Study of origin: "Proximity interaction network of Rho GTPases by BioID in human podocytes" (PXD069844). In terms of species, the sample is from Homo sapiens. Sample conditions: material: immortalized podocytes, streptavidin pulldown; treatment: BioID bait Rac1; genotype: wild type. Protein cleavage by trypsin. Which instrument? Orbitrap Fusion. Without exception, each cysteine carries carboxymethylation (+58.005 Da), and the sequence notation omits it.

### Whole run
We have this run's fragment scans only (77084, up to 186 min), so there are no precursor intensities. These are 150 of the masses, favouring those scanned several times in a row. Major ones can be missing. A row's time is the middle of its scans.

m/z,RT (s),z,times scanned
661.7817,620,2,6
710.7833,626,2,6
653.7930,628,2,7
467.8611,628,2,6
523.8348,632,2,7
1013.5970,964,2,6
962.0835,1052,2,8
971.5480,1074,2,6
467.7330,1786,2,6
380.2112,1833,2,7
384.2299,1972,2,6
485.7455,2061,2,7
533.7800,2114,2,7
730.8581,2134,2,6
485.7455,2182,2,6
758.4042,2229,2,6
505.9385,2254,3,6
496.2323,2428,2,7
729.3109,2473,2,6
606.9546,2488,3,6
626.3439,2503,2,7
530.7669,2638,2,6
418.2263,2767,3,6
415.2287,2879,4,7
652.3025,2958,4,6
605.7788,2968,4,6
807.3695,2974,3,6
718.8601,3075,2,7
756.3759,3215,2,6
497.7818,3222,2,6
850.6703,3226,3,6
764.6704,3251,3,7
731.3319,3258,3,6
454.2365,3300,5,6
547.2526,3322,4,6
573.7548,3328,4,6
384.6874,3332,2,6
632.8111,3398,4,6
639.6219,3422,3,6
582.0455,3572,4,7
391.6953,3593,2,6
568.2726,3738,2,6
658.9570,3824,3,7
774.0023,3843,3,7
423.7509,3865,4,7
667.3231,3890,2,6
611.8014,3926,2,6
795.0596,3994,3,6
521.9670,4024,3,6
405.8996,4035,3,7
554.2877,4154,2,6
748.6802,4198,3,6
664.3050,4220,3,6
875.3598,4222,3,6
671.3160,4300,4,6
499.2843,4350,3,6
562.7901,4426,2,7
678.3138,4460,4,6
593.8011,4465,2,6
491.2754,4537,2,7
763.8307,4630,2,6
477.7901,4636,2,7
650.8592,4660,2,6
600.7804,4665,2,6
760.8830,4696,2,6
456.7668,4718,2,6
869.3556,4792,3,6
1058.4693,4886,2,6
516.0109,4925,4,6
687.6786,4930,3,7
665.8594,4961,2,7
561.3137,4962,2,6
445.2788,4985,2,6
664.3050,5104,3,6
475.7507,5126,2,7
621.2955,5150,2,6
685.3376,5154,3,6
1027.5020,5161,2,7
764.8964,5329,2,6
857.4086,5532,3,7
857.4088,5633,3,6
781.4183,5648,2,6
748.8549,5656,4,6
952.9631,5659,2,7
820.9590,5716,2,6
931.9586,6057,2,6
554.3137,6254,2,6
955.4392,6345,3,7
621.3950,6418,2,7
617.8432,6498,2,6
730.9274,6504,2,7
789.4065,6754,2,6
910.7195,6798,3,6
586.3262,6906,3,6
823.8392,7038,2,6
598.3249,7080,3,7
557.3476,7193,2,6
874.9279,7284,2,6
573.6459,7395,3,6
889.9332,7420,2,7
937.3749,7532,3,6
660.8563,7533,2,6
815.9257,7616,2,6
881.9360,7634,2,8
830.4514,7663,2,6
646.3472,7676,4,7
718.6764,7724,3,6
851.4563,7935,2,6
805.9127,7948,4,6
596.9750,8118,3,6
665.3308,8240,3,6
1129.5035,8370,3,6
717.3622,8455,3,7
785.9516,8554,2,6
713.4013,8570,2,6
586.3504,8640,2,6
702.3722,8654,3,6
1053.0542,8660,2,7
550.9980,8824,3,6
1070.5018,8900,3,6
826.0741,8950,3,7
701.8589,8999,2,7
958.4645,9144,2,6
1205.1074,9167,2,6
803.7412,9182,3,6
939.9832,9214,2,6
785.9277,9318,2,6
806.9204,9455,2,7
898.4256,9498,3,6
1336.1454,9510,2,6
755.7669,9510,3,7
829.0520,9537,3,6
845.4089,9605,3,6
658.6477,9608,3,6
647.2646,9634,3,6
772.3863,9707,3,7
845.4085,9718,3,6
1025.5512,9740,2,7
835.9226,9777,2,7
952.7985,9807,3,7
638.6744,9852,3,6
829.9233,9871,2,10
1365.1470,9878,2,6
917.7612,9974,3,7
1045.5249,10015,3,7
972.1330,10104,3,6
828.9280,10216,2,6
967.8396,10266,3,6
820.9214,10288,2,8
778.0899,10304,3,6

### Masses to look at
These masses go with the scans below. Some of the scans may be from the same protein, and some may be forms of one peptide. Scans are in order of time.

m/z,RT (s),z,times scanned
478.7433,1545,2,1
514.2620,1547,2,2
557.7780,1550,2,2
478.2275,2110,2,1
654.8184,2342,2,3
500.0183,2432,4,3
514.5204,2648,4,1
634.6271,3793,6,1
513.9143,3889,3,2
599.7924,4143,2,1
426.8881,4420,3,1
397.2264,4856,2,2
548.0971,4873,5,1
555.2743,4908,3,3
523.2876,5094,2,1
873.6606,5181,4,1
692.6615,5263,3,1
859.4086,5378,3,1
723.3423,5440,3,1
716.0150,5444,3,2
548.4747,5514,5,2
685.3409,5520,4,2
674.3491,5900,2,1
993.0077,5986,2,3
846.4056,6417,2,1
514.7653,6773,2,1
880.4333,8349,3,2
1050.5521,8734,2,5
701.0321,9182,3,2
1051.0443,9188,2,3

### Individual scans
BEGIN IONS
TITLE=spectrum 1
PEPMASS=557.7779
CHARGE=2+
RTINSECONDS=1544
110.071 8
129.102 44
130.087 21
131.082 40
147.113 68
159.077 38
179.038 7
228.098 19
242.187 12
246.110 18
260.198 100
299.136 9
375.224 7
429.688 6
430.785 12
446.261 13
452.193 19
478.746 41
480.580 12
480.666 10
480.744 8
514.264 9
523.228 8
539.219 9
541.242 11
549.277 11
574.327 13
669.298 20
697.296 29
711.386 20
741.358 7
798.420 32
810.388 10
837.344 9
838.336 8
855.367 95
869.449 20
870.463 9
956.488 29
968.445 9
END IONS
Annotation: 147.11 [y1 +K]; 260.20 [y2 +I]; 375.22 [y3 +D]; 446.26 [y4 +A]; 574.33 [y5 +Q]; 711.39 [y6 +H]; 798.42 [y7 +S]; 869.45 [y8 +A]; 956.49 [y9 +S]; 478.75 [y9(2+)]; 514.26 [y10(2+) +A]; 159.08 [b2 +SA]; 246.11 [b3 +S]; 541.24 [b6 +ASH]; 669.30 [b7 +Q]; 855.37 [b9 +AD]; 968.45 [b10 +I]; 129.10 [y1-H2O]; 130.09 [y1-NH3]; 242.19 [y2-H2O]; 228.10 [b3-H2O]; 299.14 [b4-H2O]; 523.23 [b6-H2O]; 837.34 [b9-H2O]; 838.34 [b9-NH3]; 131.08 [a2]; 452.19 [int(HQAD)]; 110.07 [immonium H]
Putative peptide: SASASHQADIK
Assignment confidence: very strong, 99%
Source protein: Delta(14)-sterol reductase LBR (LBR, Q14739)

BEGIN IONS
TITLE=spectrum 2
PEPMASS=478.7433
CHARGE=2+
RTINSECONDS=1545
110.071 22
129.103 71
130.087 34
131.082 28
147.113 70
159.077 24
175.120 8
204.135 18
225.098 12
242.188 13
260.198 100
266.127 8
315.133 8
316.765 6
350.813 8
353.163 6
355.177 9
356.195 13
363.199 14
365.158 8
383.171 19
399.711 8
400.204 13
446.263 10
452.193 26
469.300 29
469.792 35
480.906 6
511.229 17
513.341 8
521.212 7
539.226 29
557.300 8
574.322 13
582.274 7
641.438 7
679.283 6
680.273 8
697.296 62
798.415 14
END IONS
Relative to scan 1, the neutral mass is about 158.07 Da lighter. Shared peaks include scan 1's b2, y1, y2, y4, y5 and y7. Shifted by that mass, divided by the ion's charge: scan 1's b6 to 383.17 (b4 here), b7 to 511.23 (b5 here), b9 to 697.30 (b7 here), y9(2+) to 399.71 (y7(2+) here).
Annotation: 147.11 [y1 +K]; 260.20 [y2 +I]; 446.26 [y4 +AD]; 574.32 [y5 +Q]; 356.20 [y6(2+) +H]; 798.42 [y7 +S]; 399.71 [y7(2+)]; 159.08 [b2 +SA]; 383.17 [b4 +SH]; 511.23 [b5 +Q]; 697.30 [b7 +AD]; 129.10 [y1-H2O]; 130.09 [y1-NH3]; 242.19 [y2-H2O]; 557.30 [y5-NH3]; 365.16 [b4-H2O]; 679.28 [b7-H2O]; 680.27 [b7-NH3]; 131.08 [a2]; 355.18 [a4]; 225.10 [int(SH)]; 266.13 [int(HQ)]; 315.13 [int(QAD)]; 452.19 [int(HQAD)]; 110.07 [immonium H]
Putative peptide: SASHQADIK
Assignment confidence: very strong, 99%
Source protein: Delta(14)-sterol reductase LBR (LBR, Q14739)

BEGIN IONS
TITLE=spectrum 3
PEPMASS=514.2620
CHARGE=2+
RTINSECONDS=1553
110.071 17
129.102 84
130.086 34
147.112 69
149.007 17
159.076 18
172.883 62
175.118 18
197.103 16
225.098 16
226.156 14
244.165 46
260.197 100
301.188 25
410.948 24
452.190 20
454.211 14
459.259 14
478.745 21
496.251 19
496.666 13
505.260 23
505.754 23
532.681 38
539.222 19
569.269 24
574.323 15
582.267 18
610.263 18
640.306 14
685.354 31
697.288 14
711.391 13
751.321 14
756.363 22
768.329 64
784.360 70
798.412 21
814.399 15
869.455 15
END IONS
Compared with scan 2, this peptide measures about 71.04 Da heavier. Recurring here: that scan's y1, y2, y5 and y7. Shifted by that mass: scan 2's b4 to 454.21 (b5 here), b5 to 582.27 (b6 here), b7 to 768.33 (b8 here).
Annotation: 147.11 [y1 +K]; 260.20 [y2 +I]; 574.32 [y5 +QAD]; 711.39 [y6 +H]; 798.41 [y7 +S]; 869.46 [y8 +A]; 478.75 [y9(2+) +S]; 159.08 [b2 +AS]; 454.21 [b5 +ASH]; 582.27 [b6 +Q]; 768.33 [b8 +AD]; 129.10 [y1-H2O]; 130.09 [y1-NH3]; 505.26 [p-H2O(2+)]; 505.75 [p-NH3(2+)]; 197.10 [int(SH-CO)]; 225.10 [int(SH)]; 452.19 [int(HQAD)]; 110.07 [immonium H]
Putative peptide: ASASHQADIK
Assignment confidence: very strong, 99%
Source protein: Delta(14)-sterol reductase LBR (LBR, Q14739)

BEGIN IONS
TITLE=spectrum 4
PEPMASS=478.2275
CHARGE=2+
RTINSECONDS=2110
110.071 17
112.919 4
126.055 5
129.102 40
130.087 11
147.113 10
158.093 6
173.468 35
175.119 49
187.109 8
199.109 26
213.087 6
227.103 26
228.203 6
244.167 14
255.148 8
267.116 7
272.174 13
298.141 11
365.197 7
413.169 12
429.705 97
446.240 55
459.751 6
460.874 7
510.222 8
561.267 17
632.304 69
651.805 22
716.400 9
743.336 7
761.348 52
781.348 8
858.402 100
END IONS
Annotation: 175.12 [y1 +R]; 446.24 [y4 +GVD]; 561.27 [y5 +D]; 632.30 [y6 +A]; 761.35 [y7 +E]; 858.40 [y8 +P]; 429.71 [y8(2+)]; 510.22 [b5]; 781.35 [b8 +GVD]; 158.09 [y1-NH3]; 743.34 [y7-H2O]; 199.11 [int(PE-CO)]; 227.10 [int(PE)]; 298.14 [int(PEA)]; 413.17 [int(PEAD)]
Putative peptide: PPEADGVDR
Assignment confidence: very strong, 99%
Source protein: Tight junction protein 1 (TJP1, Q07157)

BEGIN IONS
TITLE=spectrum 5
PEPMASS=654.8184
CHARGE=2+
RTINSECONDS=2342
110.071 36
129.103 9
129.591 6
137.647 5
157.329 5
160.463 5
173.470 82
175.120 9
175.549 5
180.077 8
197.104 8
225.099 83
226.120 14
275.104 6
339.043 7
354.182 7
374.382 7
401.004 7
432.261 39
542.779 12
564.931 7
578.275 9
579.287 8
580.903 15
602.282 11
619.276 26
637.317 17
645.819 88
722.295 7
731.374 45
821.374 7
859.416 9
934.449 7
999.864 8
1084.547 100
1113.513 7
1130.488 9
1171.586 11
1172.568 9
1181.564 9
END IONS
Annotation: 175.12 [y1 +R]; 432.26 [y4 +GSL]; 731.37 [y7 +PSN[Deamidated]]; 859.42 [y8 +Q]; 1084.55 [y10 +PQ]; 542.78 [y10(2+)]; 1171.59 [y11 +S]; 225.10 [b2 +HS]; 578.28 [b5 +PQQ]; 197.10 [a2]; 645.82 [p-H2O(2+)]; 226.12 [int(PQ)]; 354.18 [int(PQQ)]; 110.07 [immonium H]
Putative peptide: HSPQQPSN[Deamidated]GSLR
Assignment confidence: very strong, 98%
Source protein: Tight junction protein 1 (TJP1, Q07157)

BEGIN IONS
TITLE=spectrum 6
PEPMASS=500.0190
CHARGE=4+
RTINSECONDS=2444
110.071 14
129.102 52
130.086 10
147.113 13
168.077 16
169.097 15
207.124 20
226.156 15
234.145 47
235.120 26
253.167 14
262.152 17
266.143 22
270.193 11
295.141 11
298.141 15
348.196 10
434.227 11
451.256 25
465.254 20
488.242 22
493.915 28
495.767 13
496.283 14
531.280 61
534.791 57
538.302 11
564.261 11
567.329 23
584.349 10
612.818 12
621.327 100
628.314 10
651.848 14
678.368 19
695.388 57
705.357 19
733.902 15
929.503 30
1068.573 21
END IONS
Annotation: 147.11 [y1 +K]; 234.15 [y2 +S]; 434.23 [y4 +AE]; 531.28 [y5 +P]; 266.14 [y5(2+)]; 1068.57 [y11]; 534.79 [y11(2+)]; 651.85 [y13(2+) +PH]; 270.19 [b2 +LR]; 567.33 [b5 +PEA]; 695.39 [b6 +Q]; 348.20 [b6(2+)]; 929.50 [b8 +PH]; 465.25 [b8(2+)]; 621.33 [b12(2+)]; 733.90 [b14(2+) +PK]; 129.10 [y1-H2O]; 130.09 [y1-NH3]; 253.17 [b2-NH3]; 678.37 [b6-NH3]; 612.82 [b12-NH3(2+)]; 495.77 [p-NH3(4+)]; 169.10 [int(PA)]; 207.12 [int(PH-CO)]; 226.16 [int(PK)]; 235.12 [int(PH)]; 298.14 [int(PEA)]; 538.30 [int(PSAGPK)]; 110.07 [immonium H]
Putative peptide: LRPEAQPHPSAGPKPAESK
Assignment confidence: very strong, 99%
Source protein: Tight junction protein 1 (TJP1, Q07157)

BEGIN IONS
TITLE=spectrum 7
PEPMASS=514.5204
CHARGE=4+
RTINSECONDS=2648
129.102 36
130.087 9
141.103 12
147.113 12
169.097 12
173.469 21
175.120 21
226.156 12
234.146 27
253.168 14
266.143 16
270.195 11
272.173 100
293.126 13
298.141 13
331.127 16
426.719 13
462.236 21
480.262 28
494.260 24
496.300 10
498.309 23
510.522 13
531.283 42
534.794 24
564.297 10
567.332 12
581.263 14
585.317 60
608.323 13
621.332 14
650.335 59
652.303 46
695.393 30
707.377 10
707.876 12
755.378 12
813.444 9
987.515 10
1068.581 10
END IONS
Annotation: no ion series assigned
Putative peptide: no peptide assigned

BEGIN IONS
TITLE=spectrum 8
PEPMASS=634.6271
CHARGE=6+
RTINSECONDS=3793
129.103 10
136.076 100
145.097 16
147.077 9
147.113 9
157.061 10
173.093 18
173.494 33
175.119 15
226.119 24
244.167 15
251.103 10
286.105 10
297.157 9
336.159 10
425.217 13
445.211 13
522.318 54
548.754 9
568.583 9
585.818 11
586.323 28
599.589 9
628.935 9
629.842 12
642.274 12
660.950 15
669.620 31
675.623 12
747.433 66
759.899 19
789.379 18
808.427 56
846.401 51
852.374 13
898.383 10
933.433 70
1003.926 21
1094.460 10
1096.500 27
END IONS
Annotation: 175.12 [y1 +R]; 522.32 [y4 +PIH]; 747.43 [y6 +PQ]; 586.32 [y10(2+)]; 629.84 [y11(2+) +S]; 759.90 [y13(2+) +PY]; 808.43 [y14(2+) +P]; 898.38 [b16(2+)]; 675.62 [b18(3+) +QT]; 1094.46 [b19(2+) +Y]; 157.06 [b2-H2O]; 286.11 [b3-H2O]; 1003.93 [b18-H2O(2+)]; 147.08 [a2]; 226.12 [int(PQ)]; 251.10 [int(YS)]; 297.16 [int(PQA)]; 425.22 [int(PQAQ)]; 445.21 [int(PPYS)]; 136.08 [immonium Y]
Putative peptide: SSEPVREDSSGM[Oxidation]HHENQTYPPYSPQAQPQPIHR
Assignment confidence: strong, 90%
Source protein: Tight junction protein 1 (TJP1, Q07157)
Probable co-eluting peptide: TAYSGGAEDLER, 2+, precursor 634.79. Ions: 173.09 [b2]; 336.16 [b3]; 789.38 [y7]; 846.40 [y8]; 933.43 [y9]; 1096.50 [y10]

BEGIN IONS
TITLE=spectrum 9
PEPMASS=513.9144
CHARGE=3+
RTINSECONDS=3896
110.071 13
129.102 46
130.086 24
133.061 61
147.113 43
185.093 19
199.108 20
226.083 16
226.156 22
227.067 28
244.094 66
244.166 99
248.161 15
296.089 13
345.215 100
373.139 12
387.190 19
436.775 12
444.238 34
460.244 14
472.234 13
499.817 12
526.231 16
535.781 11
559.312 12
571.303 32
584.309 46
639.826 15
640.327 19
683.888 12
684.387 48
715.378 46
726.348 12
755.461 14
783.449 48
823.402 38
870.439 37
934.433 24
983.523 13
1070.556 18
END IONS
Annotation: 147.11 [y1 +K]; 248.16 [y2 +T]; 345.22 [y3 +P]; 460.24 [y4 +D]; 559.31 [y5 +V]; 870.44 [y8 +SSH]; 983.52 [y9 +L]; 1070.56 [y10 +S]; 535.78 [y10(2+)]; 584.31 [y11(2+) +P]; 244.09 [b2 +DQ]; 373.14 [b3 +E]; 129.10 [y1-H2O]; 130.09 [y1-NH3]; 639.83 [y12-H2O(2+)]; 226.08 [b2-H2O]; 227.07 [b2-NH3]; 185.09 [int(PS)]; 199.11 [int(PT)]; 110.07 [immonium H]; 640.33 [y12-H2O(2+) 13C]
Putative peptide: DQEPSLSSHVDPTK
Assignment confidence: very strong, 99%
Source protein: Tight junction protein 1 (TJP1, Q07157)

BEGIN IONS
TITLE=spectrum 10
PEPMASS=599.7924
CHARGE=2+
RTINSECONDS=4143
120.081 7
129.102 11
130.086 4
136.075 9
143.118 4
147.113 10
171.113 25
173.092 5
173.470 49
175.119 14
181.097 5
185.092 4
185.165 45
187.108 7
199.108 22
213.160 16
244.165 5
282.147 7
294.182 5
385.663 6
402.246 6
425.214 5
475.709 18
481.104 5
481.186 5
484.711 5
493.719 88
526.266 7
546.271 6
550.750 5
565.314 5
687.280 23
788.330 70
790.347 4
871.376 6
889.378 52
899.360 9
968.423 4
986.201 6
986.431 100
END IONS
Annotation: 175.12 [y1 +R]; 425.21 [y3 +YS]; 526.27 [y4 +T]; 687.28 [y5 +C]; 788.33 [y6 +T]; 889.38 [y7 +T]; 986.43 [y8 +P]; 493.72 [y8(2+)]; 213.16 [b2 +VI]; 385.66 [y6-H2O(2+)]; 968.42 [y8-H2O]; 484.71 [y8-H2O(2+)]; 185.17 [a2]; 171.11 [int(PT-CO)]; 181.10 [int(PT-H2O)]; 199.11 [int(PT)]; 136.08 [immonium Y]
Putative peptide: VIPTTCTYSR
Assignment confidence: very strong, 99%
Source protein: WD repeat-containing protein 70 (WDR70, Q9NW82)

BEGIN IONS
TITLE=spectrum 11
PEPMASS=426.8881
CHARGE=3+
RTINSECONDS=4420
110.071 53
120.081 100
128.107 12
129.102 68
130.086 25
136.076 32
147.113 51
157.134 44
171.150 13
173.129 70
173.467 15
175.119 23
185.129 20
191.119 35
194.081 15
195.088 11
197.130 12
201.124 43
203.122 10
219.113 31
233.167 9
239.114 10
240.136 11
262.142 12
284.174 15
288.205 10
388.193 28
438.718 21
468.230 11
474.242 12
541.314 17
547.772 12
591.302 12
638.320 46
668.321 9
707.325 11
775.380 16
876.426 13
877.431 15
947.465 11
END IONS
Annotation: 147.11 [y1 +K]; 262.14 [y2 +D]; 638.32 [y6]; 775.38 [y7 +H]; 388.19 [y7(2+)]; 876.43 [y8 +T]; 438.72 [y8(2+)]; 947.47 [y9 +A]; 474.24 [y9(2+)]; 547.77 [y10(2+) +F]; 185.13 [b2 +LA]; 129.10 [y1-H2O]; 130.09 [y1-NH3]; 157.13 [a2]; 191.12 [int(AF-CO)]; 195.09 [int(HG)]; 219.11 [int(AF)]; 239.11 [int(TH)]; 110.07 [immonium H]; 120.08 [immonium F]; 877.43 [y8 13C]
Putative peptide: LAFATHGTAFDK
Assignment confidence: very strong, 99%
Source protein: Disks large homolog 5 (DLG5, Q8TDM6)

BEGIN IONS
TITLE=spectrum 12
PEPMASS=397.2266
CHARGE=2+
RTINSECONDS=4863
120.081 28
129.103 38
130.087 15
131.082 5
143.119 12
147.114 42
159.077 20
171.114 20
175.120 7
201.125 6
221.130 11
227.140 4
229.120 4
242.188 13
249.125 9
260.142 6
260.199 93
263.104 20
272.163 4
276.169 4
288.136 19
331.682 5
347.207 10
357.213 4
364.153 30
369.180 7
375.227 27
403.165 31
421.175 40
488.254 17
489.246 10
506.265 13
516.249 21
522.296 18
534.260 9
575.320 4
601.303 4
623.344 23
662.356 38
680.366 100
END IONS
Annotation: 147.11 [y1 +K]; 260.20 [y2 +L]; 375.23 [y3 +D]; 522.30 [y4 +F]; 623.34 [y5 +T]; 680.37 [y6 +G]; 171.11 [b2 +IG]; 272.16 [b3 +T]; 534.26 [b5 +FD]; 129.10 [y1-H2O]; 130.09 [y1-NH3]; 242.19 [y2-H2O]; 357.21 [y3-H2O]; 662.36 [y6-H2O]; 331.68 [y6-H2O(2+)]; 516.25 [b5-H2O]; 143.12 [a2]; 506.27 [a5]; 131.08 [int(GT-CO)]; 159.08 [int(GT)]; 201.13 [int(DL-CO)]; 221.13 [int(TF-CO)]; 229.12 [int(DL)]; 249.13 [int(TF)]; 263.10 [int(FD)]; 364.15 [int(TFD)]; 421.18 [int(GTFD)]; 120.08 [immonium F]
Putative peptide: IGTFDLK
Assignment confidence: very strong, 99%
Source protein: Delta(14)-sterol reductase LBR (LBR, Q14739)

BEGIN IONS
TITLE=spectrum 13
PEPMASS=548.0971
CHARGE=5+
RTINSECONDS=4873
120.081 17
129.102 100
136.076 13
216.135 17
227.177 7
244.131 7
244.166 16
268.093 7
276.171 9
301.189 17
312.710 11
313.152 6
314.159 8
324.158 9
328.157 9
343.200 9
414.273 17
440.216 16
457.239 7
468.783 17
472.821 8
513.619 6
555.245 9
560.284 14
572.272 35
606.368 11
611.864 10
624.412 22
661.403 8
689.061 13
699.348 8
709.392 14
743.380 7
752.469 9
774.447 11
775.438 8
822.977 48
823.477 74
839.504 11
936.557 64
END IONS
Annotation: 244.17 [y2 +PK]; 301.19 [y3 +G]; 414.27 [y4 +I]; 624.41 [y6 +PI]; 312.71 [y6(2+)]; 752.47 [y8 +GA]; 839.50 [y9 +S]; 936.56 [y10 +P]; 468.78 [y10(2+)]; 611.86 [y13(2+) +ASK]; 661.40 [y14(2+) +V]; 774.45 [y16(2+) +PE]; 822.98 [y17(2+) +P]; 244.13 [b2 +KD]; 343.20 [b3 +V]; 457.24 [b4 +N]; 572.27 [b5 +D]; 129.10 [y1-H2O]; 440.22 [b4-NH3]; 555.25 [b5-NH3]; 328.16 [b6-H2O(2+)]; 699.35 [b13-H2O(2+)]; 216.14 [a2]; 227.18 [int(II)]; 276.17 [int(FK)]; 313.15 [int(PSGA)]; 324.16 [int(PPE)]; 120.08 [immonium F]; 823.48 [y17(2+) 13C]
Putative peptide: KDVNDTGSFKPPEVASKPSGAPIIGPK
Assignment confidence: very strong, 99%
Source protein: Tight junction protein 1 (TJP1, Q07157)

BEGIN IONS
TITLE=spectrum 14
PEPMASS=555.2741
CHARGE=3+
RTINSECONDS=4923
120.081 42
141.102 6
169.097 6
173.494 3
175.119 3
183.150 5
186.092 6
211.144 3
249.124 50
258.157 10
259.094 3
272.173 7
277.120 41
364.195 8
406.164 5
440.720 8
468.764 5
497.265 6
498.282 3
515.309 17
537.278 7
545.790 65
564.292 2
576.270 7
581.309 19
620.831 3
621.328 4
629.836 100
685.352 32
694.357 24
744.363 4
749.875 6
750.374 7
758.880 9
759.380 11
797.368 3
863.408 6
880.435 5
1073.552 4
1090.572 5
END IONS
Annotation: 175.12 [y1 +R]; 272.17 [y2 +P]; 515.31 [y4 +SR]; 258.16 [y4(2+)]; 880.44 [y7 +SYD]; 440.72 [y7(2+)]; 497.27 [y8(2+) +L]; 1090.57 [y9 +P]; 545.79 [y9(2+)]; 581.31 [y10(2+) +A]; 629.84 [y11(2+) +P]; 694.36 [y12(2+) +E]; 758.88 [y13(2+) +E]; 277.12 [b2 +FE]; 406.16 [b3 +E]; 498.28 [y4-NH3]; 863.41 [y7-NH3]; 1073.55 [y9-NH3]; 537.28 [y9-NH3(2+)]; 620.83 [y11-H2O(2+)]; 621.33 [y11-NH3(2+)]; 685.35 [y12-H2O(2+)]; 749.88 [y13-H2O(2+)]; 249.12 [a2]; 141.10 [int(PA-CO)]; 169.10 [int(PA)]; 183.15 [int(PL-CO)]; 211.14 [int(PL)]; 259.09 [int(EE)]; 576.27 [int(PLSYD)]; 120.08 [immonium F]; 750.37 [y13-H2O(2+) 13C]; 759.38 [y13(2+) 13C]
Putative peptide: FEEPAPLSYDSRPR
Assignment confidence: very strong, 99%
Source protein: Tight junction protein 1 (TJP1, Q07157)

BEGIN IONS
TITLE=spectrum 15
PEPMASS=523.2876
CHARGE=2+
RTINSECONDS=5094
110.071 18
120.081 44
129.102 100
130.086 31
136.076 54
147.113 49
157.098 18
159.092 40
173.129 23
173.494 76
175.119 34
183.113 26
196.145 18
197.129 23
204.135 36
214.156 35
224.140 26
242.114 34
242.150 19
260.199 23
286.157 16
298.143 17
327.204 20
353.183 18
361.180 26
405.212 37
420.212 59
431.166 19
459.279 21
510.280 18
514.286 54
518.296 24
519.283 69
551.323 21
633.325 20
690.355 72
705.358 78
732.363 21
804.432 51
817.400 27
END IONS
Annotation: 147.11 [y1 +K]; 204.14 [y2 +G]; 420.21 [y4 +SE]; 519.28 [y5 +V]; 705.36 [y6 +W]; 353.18 [y6(2+)]; 804.43 [y7 +V]; 242.15 [b2 +QL]; 129.10 [y1-H2O]; 130.09 [y1-NH3]; 224.14 [b2-H2O]; 510.28 [b4-NH3]; 214.16 [a2]; 514.29 [p-H2O(2+)]; 286.16 [int(VW)]; 159.09 [immonium W]
Putative peptide: QLVWVSEGK
Assignment confidence: very strong, 99%
Source protein: Tight junction protein 1 (TJP1, Q07157)

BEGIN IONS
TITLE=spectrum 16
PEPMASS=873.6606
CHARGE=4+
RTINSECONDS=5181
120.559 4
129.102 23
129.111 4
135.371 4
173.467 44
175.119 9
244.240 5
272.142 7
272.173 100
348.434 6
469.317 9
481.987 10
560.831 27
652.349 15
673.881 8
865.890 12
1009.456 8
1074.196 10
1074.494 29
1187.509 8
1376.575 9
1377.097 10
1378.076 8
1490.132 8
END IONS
Annotation: 175.12 [y1 +R]; 272.17 [y2 +P]; 469.32 [b4]; 560.83 [b10(2+)]; 673.88 [b12(2+) +PE]; 652.35 [int(PVSRPD)]
Putative peptide: KVQIPVSRPDPEPVSDNEEDSYDEEIHDPR
Assignment confidence: weak, 60%
Source protein: Tight junction protein 1 (TJP1, Q07157), if the peptide is right

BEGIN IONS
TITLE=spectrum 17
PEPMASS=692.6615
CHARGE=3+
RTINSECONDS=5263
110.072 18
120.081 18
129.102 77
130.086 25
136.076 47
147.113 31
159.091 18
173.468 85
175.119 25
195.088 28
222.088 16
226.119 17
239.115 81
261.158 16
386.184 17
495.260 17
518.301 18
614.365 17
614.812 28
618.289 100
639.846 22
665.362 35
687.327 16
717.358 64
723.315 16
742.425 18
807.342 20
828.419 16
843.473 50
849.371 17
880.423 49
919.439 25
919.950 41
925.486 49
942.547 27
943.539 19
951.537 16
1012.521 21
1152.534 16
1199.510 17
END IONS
Annotation: 147.11 [y1 +K]; 261.16 [y2 +N]; 495.26 [y4 +SF]; 665.36 [y6 +GL]; 828.42 [y7 +Y]; 925.49 [y8 +P]; 1012.52 [y9 +S]; 919.44 [y15(2+)]; 239.12 [b2 +TH]; 386.18 [b3 +F]; 807.34 [b6 +EYE]; 129.10 [y1-H2O]; 130.09 [y1-NH3]; 110.07 [immonium H]; 120.08 [immonium F]; 136.08 [immonium Y]
Putative peptide: THFEYEKESPYGLSFNK
Assignment confidence: very strong, 99%
Source protein: Tight junction protein 1 (TJP1, Q07157)

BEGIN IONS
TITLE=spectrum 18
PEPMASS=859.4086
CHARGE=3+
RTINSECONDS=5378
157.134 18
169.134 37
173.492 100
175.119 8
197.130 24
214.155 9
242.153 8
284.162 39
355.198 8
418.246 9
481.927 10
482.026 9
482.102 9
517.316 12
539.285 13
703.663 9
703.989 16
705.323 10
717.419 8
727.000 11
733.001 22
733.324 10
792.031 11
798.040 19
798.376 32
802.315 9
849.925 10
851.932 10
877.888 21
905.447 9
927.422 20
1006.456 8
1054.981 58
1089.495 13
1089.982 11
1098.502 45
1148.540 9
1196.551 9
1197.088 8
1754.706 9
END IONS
Annotation: 175.12 [y1 +R]; 418.25 [y4 +ATA]; 517.32 [y5 +V]; 877.89 [y16(2+)]; 927.42 [y17(2+) +V]; 1006.46 [y19(2+) +SA]; 1054.98 [y20(2+) +P]; 1098.50 [y21(2+) +S]; 1196.55 [y23(2+) +PV]; 798.04 [y23(3+)]; 1089.50 [y21-H2O(2+)]; 1089.98 [y21-NH3(2+)]; 157.13 [a2]; 284.16 [int(PVS)]; 539.29 [int(PVSPSA)]; 798.38 [y23(3+) 13C]
Putative peptide: AIPVSPSAVEED[Dehydrated]EDEDGHTVVATAR
Assignment confidence: very weak, 10%
Lower-ranked matches: AIPVSPSAVEEDED[Dehydrated]EDGHTVVATAR [very weak, 10%]; AIPVSPSAVEEDEDED[Dehydrated]GHTVVATAR [very weak, 10%]; AIPVSPSAVEEDEDEDGHT[Dehydrated]VVATAR [very weak, 5%]
The fragments leave the site open.
Source protein: Tight junction protein 1 (TJP1, Q07157), if the peptide is right

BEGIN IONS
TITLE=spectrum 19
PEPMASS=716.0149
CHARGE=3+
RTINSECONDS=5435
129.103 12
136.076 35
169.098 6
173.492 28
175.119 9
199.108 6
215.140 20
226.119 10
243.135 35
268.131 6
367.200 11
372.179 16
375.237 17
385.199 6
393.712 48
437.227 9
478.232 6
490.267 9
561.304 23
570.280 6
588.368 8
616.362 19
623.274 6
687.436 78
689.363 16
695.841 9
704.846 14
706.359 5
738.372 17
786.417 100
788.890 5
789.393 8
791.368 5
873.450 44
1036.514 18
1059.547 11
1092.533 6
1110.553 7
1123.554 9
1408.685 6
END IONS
Annotation: 175.12 [y1 +R]; 375.24 [y3 +SL]; 490.27 [y4 +D]; 561.30 [y5 +A]; 689.36 [y6 +Q]; 786.42 [y7 +P]; 393.71 [y7(2+)]; 873.45 [y8 +S]; 437.23 [y8(2+)]; 1036.51 [y9 +Y]; 1123.55 [y10 +S]; 1408.69 [y13 +PST]; 704.85 [y13(2+)]; 788.89 [y15(2+) +PA]; 243.14 [b2 +LE]; 372.18 [b3 +E]; 570.28 [b5 +PT]; 738.37 [b7 +PA]; 385.20 [y7-NH3(2+)]; 695.84 [y13-H2O(2+)]; 1092.53 [b11-H2O]; 215.14 [a2]; 169.10 [int(PA)]; 199.11 [int(PT)]; 226.12 [int(PQ)]; 367.20 [int(PTPA)]; 623.27 [int(PSTSYS)]; 136.08 [immonium Y]; 789.39 [y15(2+) 13C]
Putative peptide: LEEPTPAPSTSYSPQADSLR
Assignment confidence: very strong, 99%
Source protein: Tight junction protein 1 (TJP1, Q07157)

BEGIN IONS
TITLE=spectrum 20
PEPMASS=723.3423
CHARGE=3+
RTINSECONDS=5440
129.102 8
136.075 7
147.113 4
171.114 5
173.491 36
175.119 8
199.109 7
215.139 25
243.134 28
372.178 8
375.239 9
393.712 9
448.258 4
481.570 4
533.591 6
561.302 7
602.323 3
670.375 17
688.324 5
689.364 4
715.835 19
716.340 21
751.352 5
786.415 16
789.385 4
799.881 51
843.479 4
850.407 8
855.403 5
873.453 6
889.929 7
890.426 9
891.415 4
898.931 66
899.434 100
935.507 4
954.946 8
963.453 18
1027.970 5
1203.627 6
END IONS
Annotation: no ion series assigned
Putative peptide: not identified

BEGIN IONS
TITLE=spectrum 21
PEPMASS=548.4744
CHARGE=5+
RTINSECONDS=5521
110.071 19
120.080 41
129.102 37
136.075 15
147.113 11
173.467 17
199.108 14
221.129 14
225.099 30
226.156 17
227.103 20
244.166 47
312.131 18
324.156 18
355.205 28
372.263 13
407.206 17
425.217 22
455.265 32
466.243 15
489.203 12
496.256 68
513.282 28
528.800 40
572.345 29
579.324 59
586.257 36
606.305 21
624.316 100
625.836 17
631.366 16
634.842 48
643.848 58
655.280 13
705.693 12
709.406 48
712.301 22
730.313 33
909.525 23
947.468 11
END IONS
Annotation: 147.11 [y1 +K]; 244.17 [y2 +P]; 372.26 [y3 +K]; 572.35 [y5 +AE]; 709.41 [y6 +H]; 355.21 [y6(2+)]; 909.53 [y8 +SI]; 455.27 [y8(2+)]; 528.80 [y9(2+) +F]; 579.32 [y10(2+) +T]; 643.85 [y11(2+) +E]; 705.69 [y19(3+)]; 225.10 [b2 +SH]; 312.13 [b3 +S]; 425.22 [b4 +L]; 496.26 [b5 +A]; 624.32 [b6 +Q]; 947.47 [b9 +PPE]; 129.10 [y1-H2O]; 226.16 [y2-H2O]; 634.84 [y11-H2O(2+)]; 407.21 [b4-H2O]; 606.31 [b6-H2O]; 199.11 [int(PE-CO)]; 227.10 [int(PE)]; 324.16 [int(PPE)]; 466.24 [int(HAEK)]; 489.20 [int(PEFD)]; 586.26 [int(PPEFD)]; 110.07 [immonium H]; 120.08 [immonium F]
Putative peptide: SHSLAQPPEFDSGVETFSIHAEKPK
Assignment confidence: very strong, 99%
Source protein: Tight junction protein 1 (TJP1, Q07157)

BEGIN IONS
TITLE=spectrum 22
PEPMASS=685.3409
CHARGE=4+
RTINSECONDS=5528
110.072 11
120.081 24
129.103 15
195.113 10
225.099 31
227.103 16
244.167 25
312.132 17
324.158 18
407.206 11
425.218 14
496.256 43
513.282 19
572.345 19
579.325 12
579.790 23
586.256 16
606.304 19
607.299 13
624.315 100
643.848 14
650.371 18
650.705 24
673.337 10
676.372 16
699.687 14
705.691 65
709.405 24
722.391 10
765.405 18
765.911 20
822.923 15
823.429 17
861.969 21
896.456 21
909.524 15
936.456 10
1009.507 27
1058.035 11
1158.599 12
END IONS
Same neutral mass as scan 21, at another charge and at about the same time. The peaks in common include that scan's b6, y2, y5, y6, y8, y10(2+), y11(2+) and y19(3+).
Annotation: 244.17 [y2 +PK]; 572.35 [y5 +AEK]; 709.41 [y6 +H]; 909.52 [y8 +SI]; 579.33 [y10(2+) +TF]; 643.85 [y11(2+) +E]; 765.41 [y14(2+) +SGV]; 822.92 [y15(2+) +D]; 896.46 [y16(2+) +F]; 1009.51 [y18(2+) +PE]; 673.34 [y18(3+)]; 1058.04 [y19(2+) +P]; 705.69 [y19(3+)]; 225.10 [b2 +SH]; 312.13 [b3 +S]; 425.22 [b4 +L]; 496.26 [b5 +A]; 624.32 [b6 +Q]; 129.10 [y1-H2O]; 407.21 [b4-H2O]; 606.30 [b6-H2O]; 195.11 [int(PP)]; 227.10 [int(PE)]; 324.16 [int(PPE)]; 586.26 [int(PPEFD)]; 110.07 [immonium H]; 120.08 [immonium F]; 765.91 [y14(2+) 13C]; 823.43 [y15(2+) 13C]
Putative peptide: SHSLAQPPEFDSGVETFSIHAEKPK
Assignment confidence: very strong, 99%
Source protein: Tight junction protein 1 (TJP1, Q07157)

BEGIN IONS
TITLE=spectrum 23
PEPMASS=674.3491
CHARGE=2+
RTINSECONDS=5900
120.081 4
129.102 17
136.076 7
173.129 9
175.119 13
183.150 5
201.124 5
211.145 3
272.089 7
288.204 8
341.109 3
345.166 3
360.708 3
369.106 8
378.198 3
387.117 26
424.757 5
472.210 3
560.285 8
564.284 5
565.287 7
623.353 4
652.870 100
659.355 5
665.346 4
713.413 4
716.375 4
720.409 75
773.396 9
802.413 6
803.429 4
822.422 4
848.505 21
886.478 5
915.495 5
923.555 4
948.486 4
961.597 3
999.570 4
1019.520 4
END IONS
Annotation: 175.12 [y1 +R]; 623.35 [y5]; 720.41 [y6 +P]; 360.71 [y6(2+)]; 848.51 [y7 +K]; 424.76 [y7(2+)]; 961.60 [y8 +I]; 272.09 [b2 +[Formyl]-EN]; 387.12 [b3 +D]; 369.11 [b3-H2O]; 665.35 [p-H2O(2+)]; 183.15 [int(PL-CO)]; 211.15 [int(PL)]; 120.08 [immonium F]
Putative peptide: [Formyl]-ENDIKPLTSFR
Assignment confidence: strong, 85%
Source protein: Delta(14)-sterol reductase LBR (LBR, Q14739)

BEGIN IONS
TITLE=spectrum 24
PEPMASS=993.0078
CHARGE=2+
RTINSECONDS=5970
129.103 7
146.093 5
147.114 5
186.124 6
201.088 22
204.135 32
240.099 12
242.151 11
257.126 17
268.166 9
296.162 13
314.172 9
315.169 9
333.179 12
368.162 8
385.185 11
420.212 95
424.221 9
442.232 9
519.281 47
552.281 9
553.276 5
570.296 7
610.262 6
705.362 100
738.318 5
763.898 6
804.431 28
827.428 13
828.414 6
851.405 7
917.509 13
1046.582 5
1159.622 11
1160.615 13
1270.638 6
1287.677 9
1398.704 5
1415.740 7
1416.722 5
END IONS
Relative to scan 15, the neutral mass is about 939.44 Da heavier. Recurring here: scan 15's y1, y2, y4, y5, y6 and y7.
Annotation: 147.11 [y1 +K]; 204.14 [y2 +G]; 333.18 [y3 +E]; 420.21 [y4 +S]; 519.28 [y5 +V]; 705.36 [y6 +W]; 804.43 [y7 +V]; 917.51 [y8 +L]; 1159.62 [y10 +NQ]; 1287.68 [y11 +Q]; 1415.74 [y12 +Q]; 201.09 [b2 +EA]; 314.17 [b3 +I]; 442.23 [b4 +Q]; 570.30 [b5 +Q]; 129.10 [y1-H2O]; 186.12 [y2-H2O]; 315.17 [y3-H2O]; 1270.64 [y11-NH3]; 1398.70 [y12-NH3]; 763.90 [y13-NH3(2+)]; 827.43 [y14-H2O(2+)]; 296.16 [b3-H2O]; 424.22 [b4-H2O]; 552.28 [b5-H2O]; 242.15 [int(IQ)]; 257.13 [int(QQ)]; 385.19 [int(QQQ)]
Putative peptide: EAIQQQQNQLVWVSEGK
Assignment confidence: very strong, 99%
Source protein: Tight junction protein 1 (TJP1, Q07157)

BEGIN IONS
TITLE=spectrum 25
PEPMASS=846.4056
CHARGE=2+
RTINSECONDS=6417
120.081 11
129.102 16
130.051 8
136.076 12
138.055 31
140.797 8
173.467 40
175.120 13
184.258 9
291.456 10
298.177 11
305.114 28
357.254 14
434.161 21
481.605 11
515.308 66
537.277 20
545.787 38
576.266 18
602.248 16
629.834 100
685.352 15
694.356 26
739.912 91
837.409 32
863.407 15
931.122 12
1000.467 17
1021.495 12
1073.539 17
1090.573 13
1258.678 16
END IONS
Annotation: 175.12 [y1 +R]; 515.31 [y4 +SRP]; 1090.57 [y9]; 545.79 [y9(2+)]; 1258.68 [y11 +PA]; 629.83 [y11(2+)]; 694.36 [y12(2+) +E]; 305.11 [b2 +[Formyl]-FE]; 434.16 [b3 +E]; 602.25 [b5 +PA]; 863.41 [y7-NH3]; 1073.54 [y9-NH3]; 537.28 [y9-NH3(2+)]; 685.35 [y12-H2O(2+)]; 837.41 [p-H2O(2+)]; 298.18 [int(PLS)]; 576.27 [int(PLSYD)]; 120.08 [immonium F]; 136.08 [immonium Y]
Putative peptide: [Formyl]-FEEPAPLSYDSRPR
Assignment confidence: very weak, 35%
Source protein: Tight junction protein 1 (TJP1, Q07157), if the peptide is right

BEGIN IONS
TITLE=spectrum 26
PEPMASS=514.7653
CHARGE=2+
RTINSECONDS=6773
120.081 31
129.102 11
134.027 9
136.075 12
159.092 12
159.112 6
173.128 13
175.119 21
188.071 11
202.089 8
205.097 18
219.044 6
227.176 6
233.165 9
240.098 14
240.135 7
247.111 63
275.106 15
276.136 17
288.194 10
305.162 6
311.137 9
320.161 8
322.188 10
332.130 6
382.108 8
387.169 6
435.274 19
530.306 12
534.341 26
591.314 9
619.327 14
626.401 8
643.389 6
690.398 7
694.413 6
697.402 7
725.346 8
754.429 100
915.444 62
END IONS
Annotation: 175.12 [y1 +R]; 322.19 [y2 +F]; 435.27 [y3 +I]; 534.34 [y4 +V]; 697.40 [y5 +Y]; 754.43 [y6 +G]; 915.44 [y7 +C]; 275.11 [b2 +LC]; 332.13 [b3 +G]; 305.16 [y2-NH3]; 247.11 [a2]; 219.04 [int(CG)]; 320.16 [int(GYV)]; 382.11 [int(CGY)]; 120.08 [immonium F]; 136.08 [immonium Y]
Putative peptide: LCGYVIFR
Assignment confidence: very strong, 99%
Source protein: Delta(14)-sterol reductase LBR (LBR, Q14739)

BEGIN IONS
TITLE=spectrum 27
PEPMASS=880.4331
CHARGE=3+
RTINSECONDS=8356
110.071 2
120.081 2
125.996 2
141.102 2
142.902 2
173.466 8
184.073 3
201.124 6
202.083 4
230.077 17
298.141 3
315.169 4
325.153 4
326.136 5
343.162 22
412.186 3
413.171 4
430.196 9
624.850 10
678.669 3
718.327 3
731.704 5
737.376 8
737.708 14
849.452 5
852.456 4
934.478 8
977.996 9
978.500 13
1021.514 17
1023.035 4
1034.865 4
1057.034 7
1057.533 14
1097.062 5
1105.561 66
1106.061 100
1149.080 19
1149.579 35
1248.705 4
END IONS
Annotation: 624.85 [y10(2+)]; 934.48 [y16(2+)]; 978.00 [y17(2+) +S]; 1021.51 [y18(2+) +S]; 1057.03 [y19(2+) +A]; 1105.56 [y20(2+) +P]; 1149.08 [y21(2+) +S]; 230.08 [b2 +ND]; 343.16 [b3 +L]; 430.20 [b4 +S]; 325.15 [b3-H2O]; 326.14 [b3-NH3]; 412.19 [b4-H2O]; 413.17 [b4-NH3]; 202.08 [a2]; 315.17 [a3]; 201.12 [int(LS)]; 120.08 [immonium F]; 978.50 [y17(2+) 13C]; 1057.53 [y19(2+) 13C]; 1106.06 [y20(2+) 13C]; 1149.58 [y21(2+) 13C]
Putative peptide: NDLSPASSGNAVYDFFIGRELNPR
Assignment confidence: strong, 90%
Source protein: Delta(14)-sterol reductase LBR (LBR, Q14739)

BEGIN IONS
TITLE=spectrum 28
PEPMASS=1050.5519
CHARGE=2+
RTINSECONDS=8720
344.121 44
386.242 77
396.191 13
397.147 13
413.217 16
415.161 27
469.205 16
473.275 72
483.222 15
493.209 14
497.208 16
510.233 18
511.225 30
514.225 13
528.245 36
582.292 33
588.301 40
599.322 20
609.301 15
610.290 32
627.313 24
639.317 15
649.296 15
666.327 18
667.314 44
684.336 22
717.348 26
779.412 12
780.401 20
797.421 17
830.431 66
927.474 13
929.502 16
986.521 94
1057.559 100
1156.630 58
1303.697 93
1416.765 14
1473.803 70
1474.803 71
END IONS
Annotation: 386.24 [y4]; 473.28 [y5 +S]; 588.30 [y6 +D]; 717.35 [y7 +E]; 830.43 [y8 +L]; 929.50 [y9 +V]; 986.52 [y10 +G]; 1057.56 [y11 +A]; 1156.63 [y12 +V]; 1303.70 [y13 +F]; 1473.80 [y15 +GI]; 413.22 [b5]; 528.25 [b6 +D]; 627.31 [b7 +V]; 684.34 [b8 +G]; 797.42 [b9 +I]; 396.19 [b5-NH3]; 510.23 [b6-H2O]; 609.30 [b7-H2O]; 610.29 [b7-NH3]; 666.33 [b8-H2O]; 667.31 [b8-NH3]; 779.41 [b9-H2O]; 780.40 [b9-NH3]; 599.32 [a7]; 344.12 [int(GGND)]; 1474.80 [y15 13C]
Putative peptide: LAGGNDVGIFVAGVLEDSPAAK
Assignment confidence: very strong, 99%
Source protein: Tight junction protein 1 (TJP1, Q07157)

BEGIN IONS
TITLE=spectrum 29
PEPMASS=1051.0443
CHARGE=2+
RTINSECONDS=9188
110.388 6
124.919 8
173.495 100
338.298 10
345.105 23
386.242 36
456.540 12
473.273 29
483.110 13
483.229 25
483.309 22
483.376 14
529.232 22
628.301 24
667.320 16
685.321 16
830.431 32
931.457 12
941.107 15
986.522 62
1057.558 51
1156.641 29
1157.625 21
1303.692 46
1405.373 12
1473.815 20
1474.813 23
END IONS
Compared with scan 28, the neutral mass is about 0.98 Da heavier. Shared peaks include scan 28's y4, y5, y8, y10, y11, y12, y13 and y15. Shifted by that mass: scan 28's b6 to 529.23, b7 to 628.30, b8 to 685.32.
Annotation: 386.24 [y4]; 473.27 [y5 +S]; 830.43 [y8 +LED]; 986.52 [y10 +GV]; 1057.56 [y11 +A]; 1156.64 [y12 +V]; 1303.69 [y13 +F]; 1473.82 [y15 +GI]; 529.23 [b6]; 628.30 [b7 +V]; 685.32 [b8 +G]; 667.32 [b8-H2O]; 345.11 [int(GGN[Deamidated]D)]; 1474.81 [y15 13C]
Putative peptide: LAGGN[Deamidated]DVGIFVAGVLEDSPAAK
Assignment confidence: moderate, 80%
Source protein: Tight junction protein 1 (TJP1, Q07157), if the peptide is right

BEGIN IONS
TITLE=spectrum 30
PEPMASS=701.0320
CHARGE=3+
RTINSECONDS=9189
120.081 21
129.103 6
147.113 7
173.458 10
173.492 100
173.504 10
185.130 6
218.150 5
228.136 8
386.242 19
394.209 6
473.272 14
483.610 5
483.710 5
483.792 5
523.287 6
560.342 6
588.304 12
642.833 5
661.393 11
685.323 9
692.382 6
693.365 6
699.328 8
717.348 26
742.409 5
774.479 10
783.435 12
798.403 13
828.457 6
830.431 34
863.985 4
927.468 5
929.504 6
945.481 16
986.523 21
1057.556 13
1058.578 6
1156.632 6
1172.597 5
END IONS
Against scan 28, this peptide measures about 0.98 Da heavier. Shared peaks include that scan's y5, y6, y7, y8, y9, y10, y11 and y12. Moved by the same mass: that scan's b8 to 685.32, b9 to 798.40.
Annotation: 147.11 [y1 +K]; 218.15 [y2 +A]; 386.24 [y4 +PA]; 473.27 [y5 +S]; 588.30 [y6 +D]; 717.35 [y7 +E]; 830.43 [y8 +L]; 929.50 [y9 +V]; 986.52 [y10 +G]; 1057.56 [y11 +A]; 1156.63 [y12 +V]; 185.13 [b2 +LA]; 685.32 [b8]; 798.40 [b9 +I]; 945.48 [b10 +F]; 1172.60 [b13 +VAG]; 129.10 [y1-H2O]; 228.14 [y5-H2O(2+)]; 699.33 [y7-H2O]; 927.47 [b10-H2O]; 120.08 [immonium F]
Putative peptide: LAGGN[Deamidated]DVGIFVAGVLEDSPAAK
Assignment confidence: strong, 90%
Source protein: Tight junction protein 1 (TJP1, Q07157)

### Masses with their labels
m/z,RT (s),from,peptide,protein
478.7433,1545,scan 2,SASHQADIK,LBR
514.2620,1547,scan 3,ASASHQADIK,LBR
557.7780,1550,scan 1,SASASHQADIK,LBR
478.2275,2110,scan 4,PPEADGVDR,TJP1
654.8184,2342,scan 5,HSPQQPSN[Deamidated]GSLR,TJP1
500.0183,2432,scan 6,LRPEAQPHPSAGPKPAESK,TJP1
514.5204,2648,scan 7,unknown,-
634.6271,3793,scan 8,SSEPVREDSSGM[Oxidation]HHENQTYPPYSPQAQPQPIHR,TJP1
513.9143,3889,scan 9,DQEPSLSSHVDPTK,TJP1
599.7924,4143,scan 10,VIPTTCTYSR,WDR70
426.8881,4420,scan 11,LAFATHGTAFDK,DLG5
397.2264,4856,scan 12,IGTFDLK,LBR
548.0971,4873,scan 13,KDVNDTGSFKPPEVASKPSGAPIIGPK,TJP1
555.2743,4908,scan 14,FEEPAPLSYDSRPR,TJP1
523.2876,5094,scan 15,QLVWVSEGK,TJP1
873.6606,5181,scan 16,KVQIPVSRPDPEPVSDNEEDSYDEEIHDPR (uncertain),"TJP1, if the peptide is right"
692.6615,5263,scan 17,THFEYEKESPYGLSFNK,TJP1
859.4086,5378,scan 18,AIPVSPSAVEED[Dehydrated]EDEDGHTVVATAR (only a guess),"TJP1, if the peptide is right"
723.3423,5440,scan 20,unknown,-
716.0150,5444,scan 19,LEEPTPAPSTSYSPQADSLR,TJP1
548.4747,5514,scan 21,SHSLAQPPEFDSGVETFSIHAEKPK,TJP1
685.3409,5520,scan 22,SHSLAQPPEFDSGVETFSIHAEKPK,TJP1
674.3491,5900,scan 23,[Formyl]-ENDIKPLTSFR,LBR
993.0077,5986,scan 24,EAIQQQQNQLVWVSEGK,TJP1
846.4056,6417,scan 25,[Formyl]-FEEPAPLSYDSRPR (only a guess),"TJP1, if the peptide is right"
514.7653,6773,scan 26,LCGYVIFR,LBR
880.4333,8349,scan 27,NDLSPASSGNAVYDFFIGRELNPR,LBR
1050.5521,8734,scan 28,LAGGNDVGIFVAGVLEDSPAAK,TJP1
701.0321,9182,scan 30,LAGGN[Deamidated]DVGIFVAGVLEDSPAAK,TJP1
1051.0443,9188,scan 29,LAGGN[Deamidated]DVGIFVAGVLEDSPAAK (uncertain),"TJP1, if the peptide is right"

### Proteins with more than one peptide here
- Scans 1, 2, 3, 12, 23, 26 and 27: 7 peptides of Delta(14)-sterol reductase LBR (LBR, Q14739). These scans cover residues 51-61, 97-107, 354-384 and 495-502 of its 615 residues.
- Scans 4, 5, 6, 8, 9, 13, 14, 15, 17, 19, 21, 22, 24, 28 and 30: 13 peptides of Tight junction protein 1 (TJP1, Q07157). These scans cover residues 328-339, 437-458, 523-539, 788-804, 877-909, 956-975, 988-1001, 1132-1145, 1171-1189, 1283-1309, 1404-1412 and 1577-1601 of its 1748 residues. Scans 16, 18, 25 and 29 may belong here too.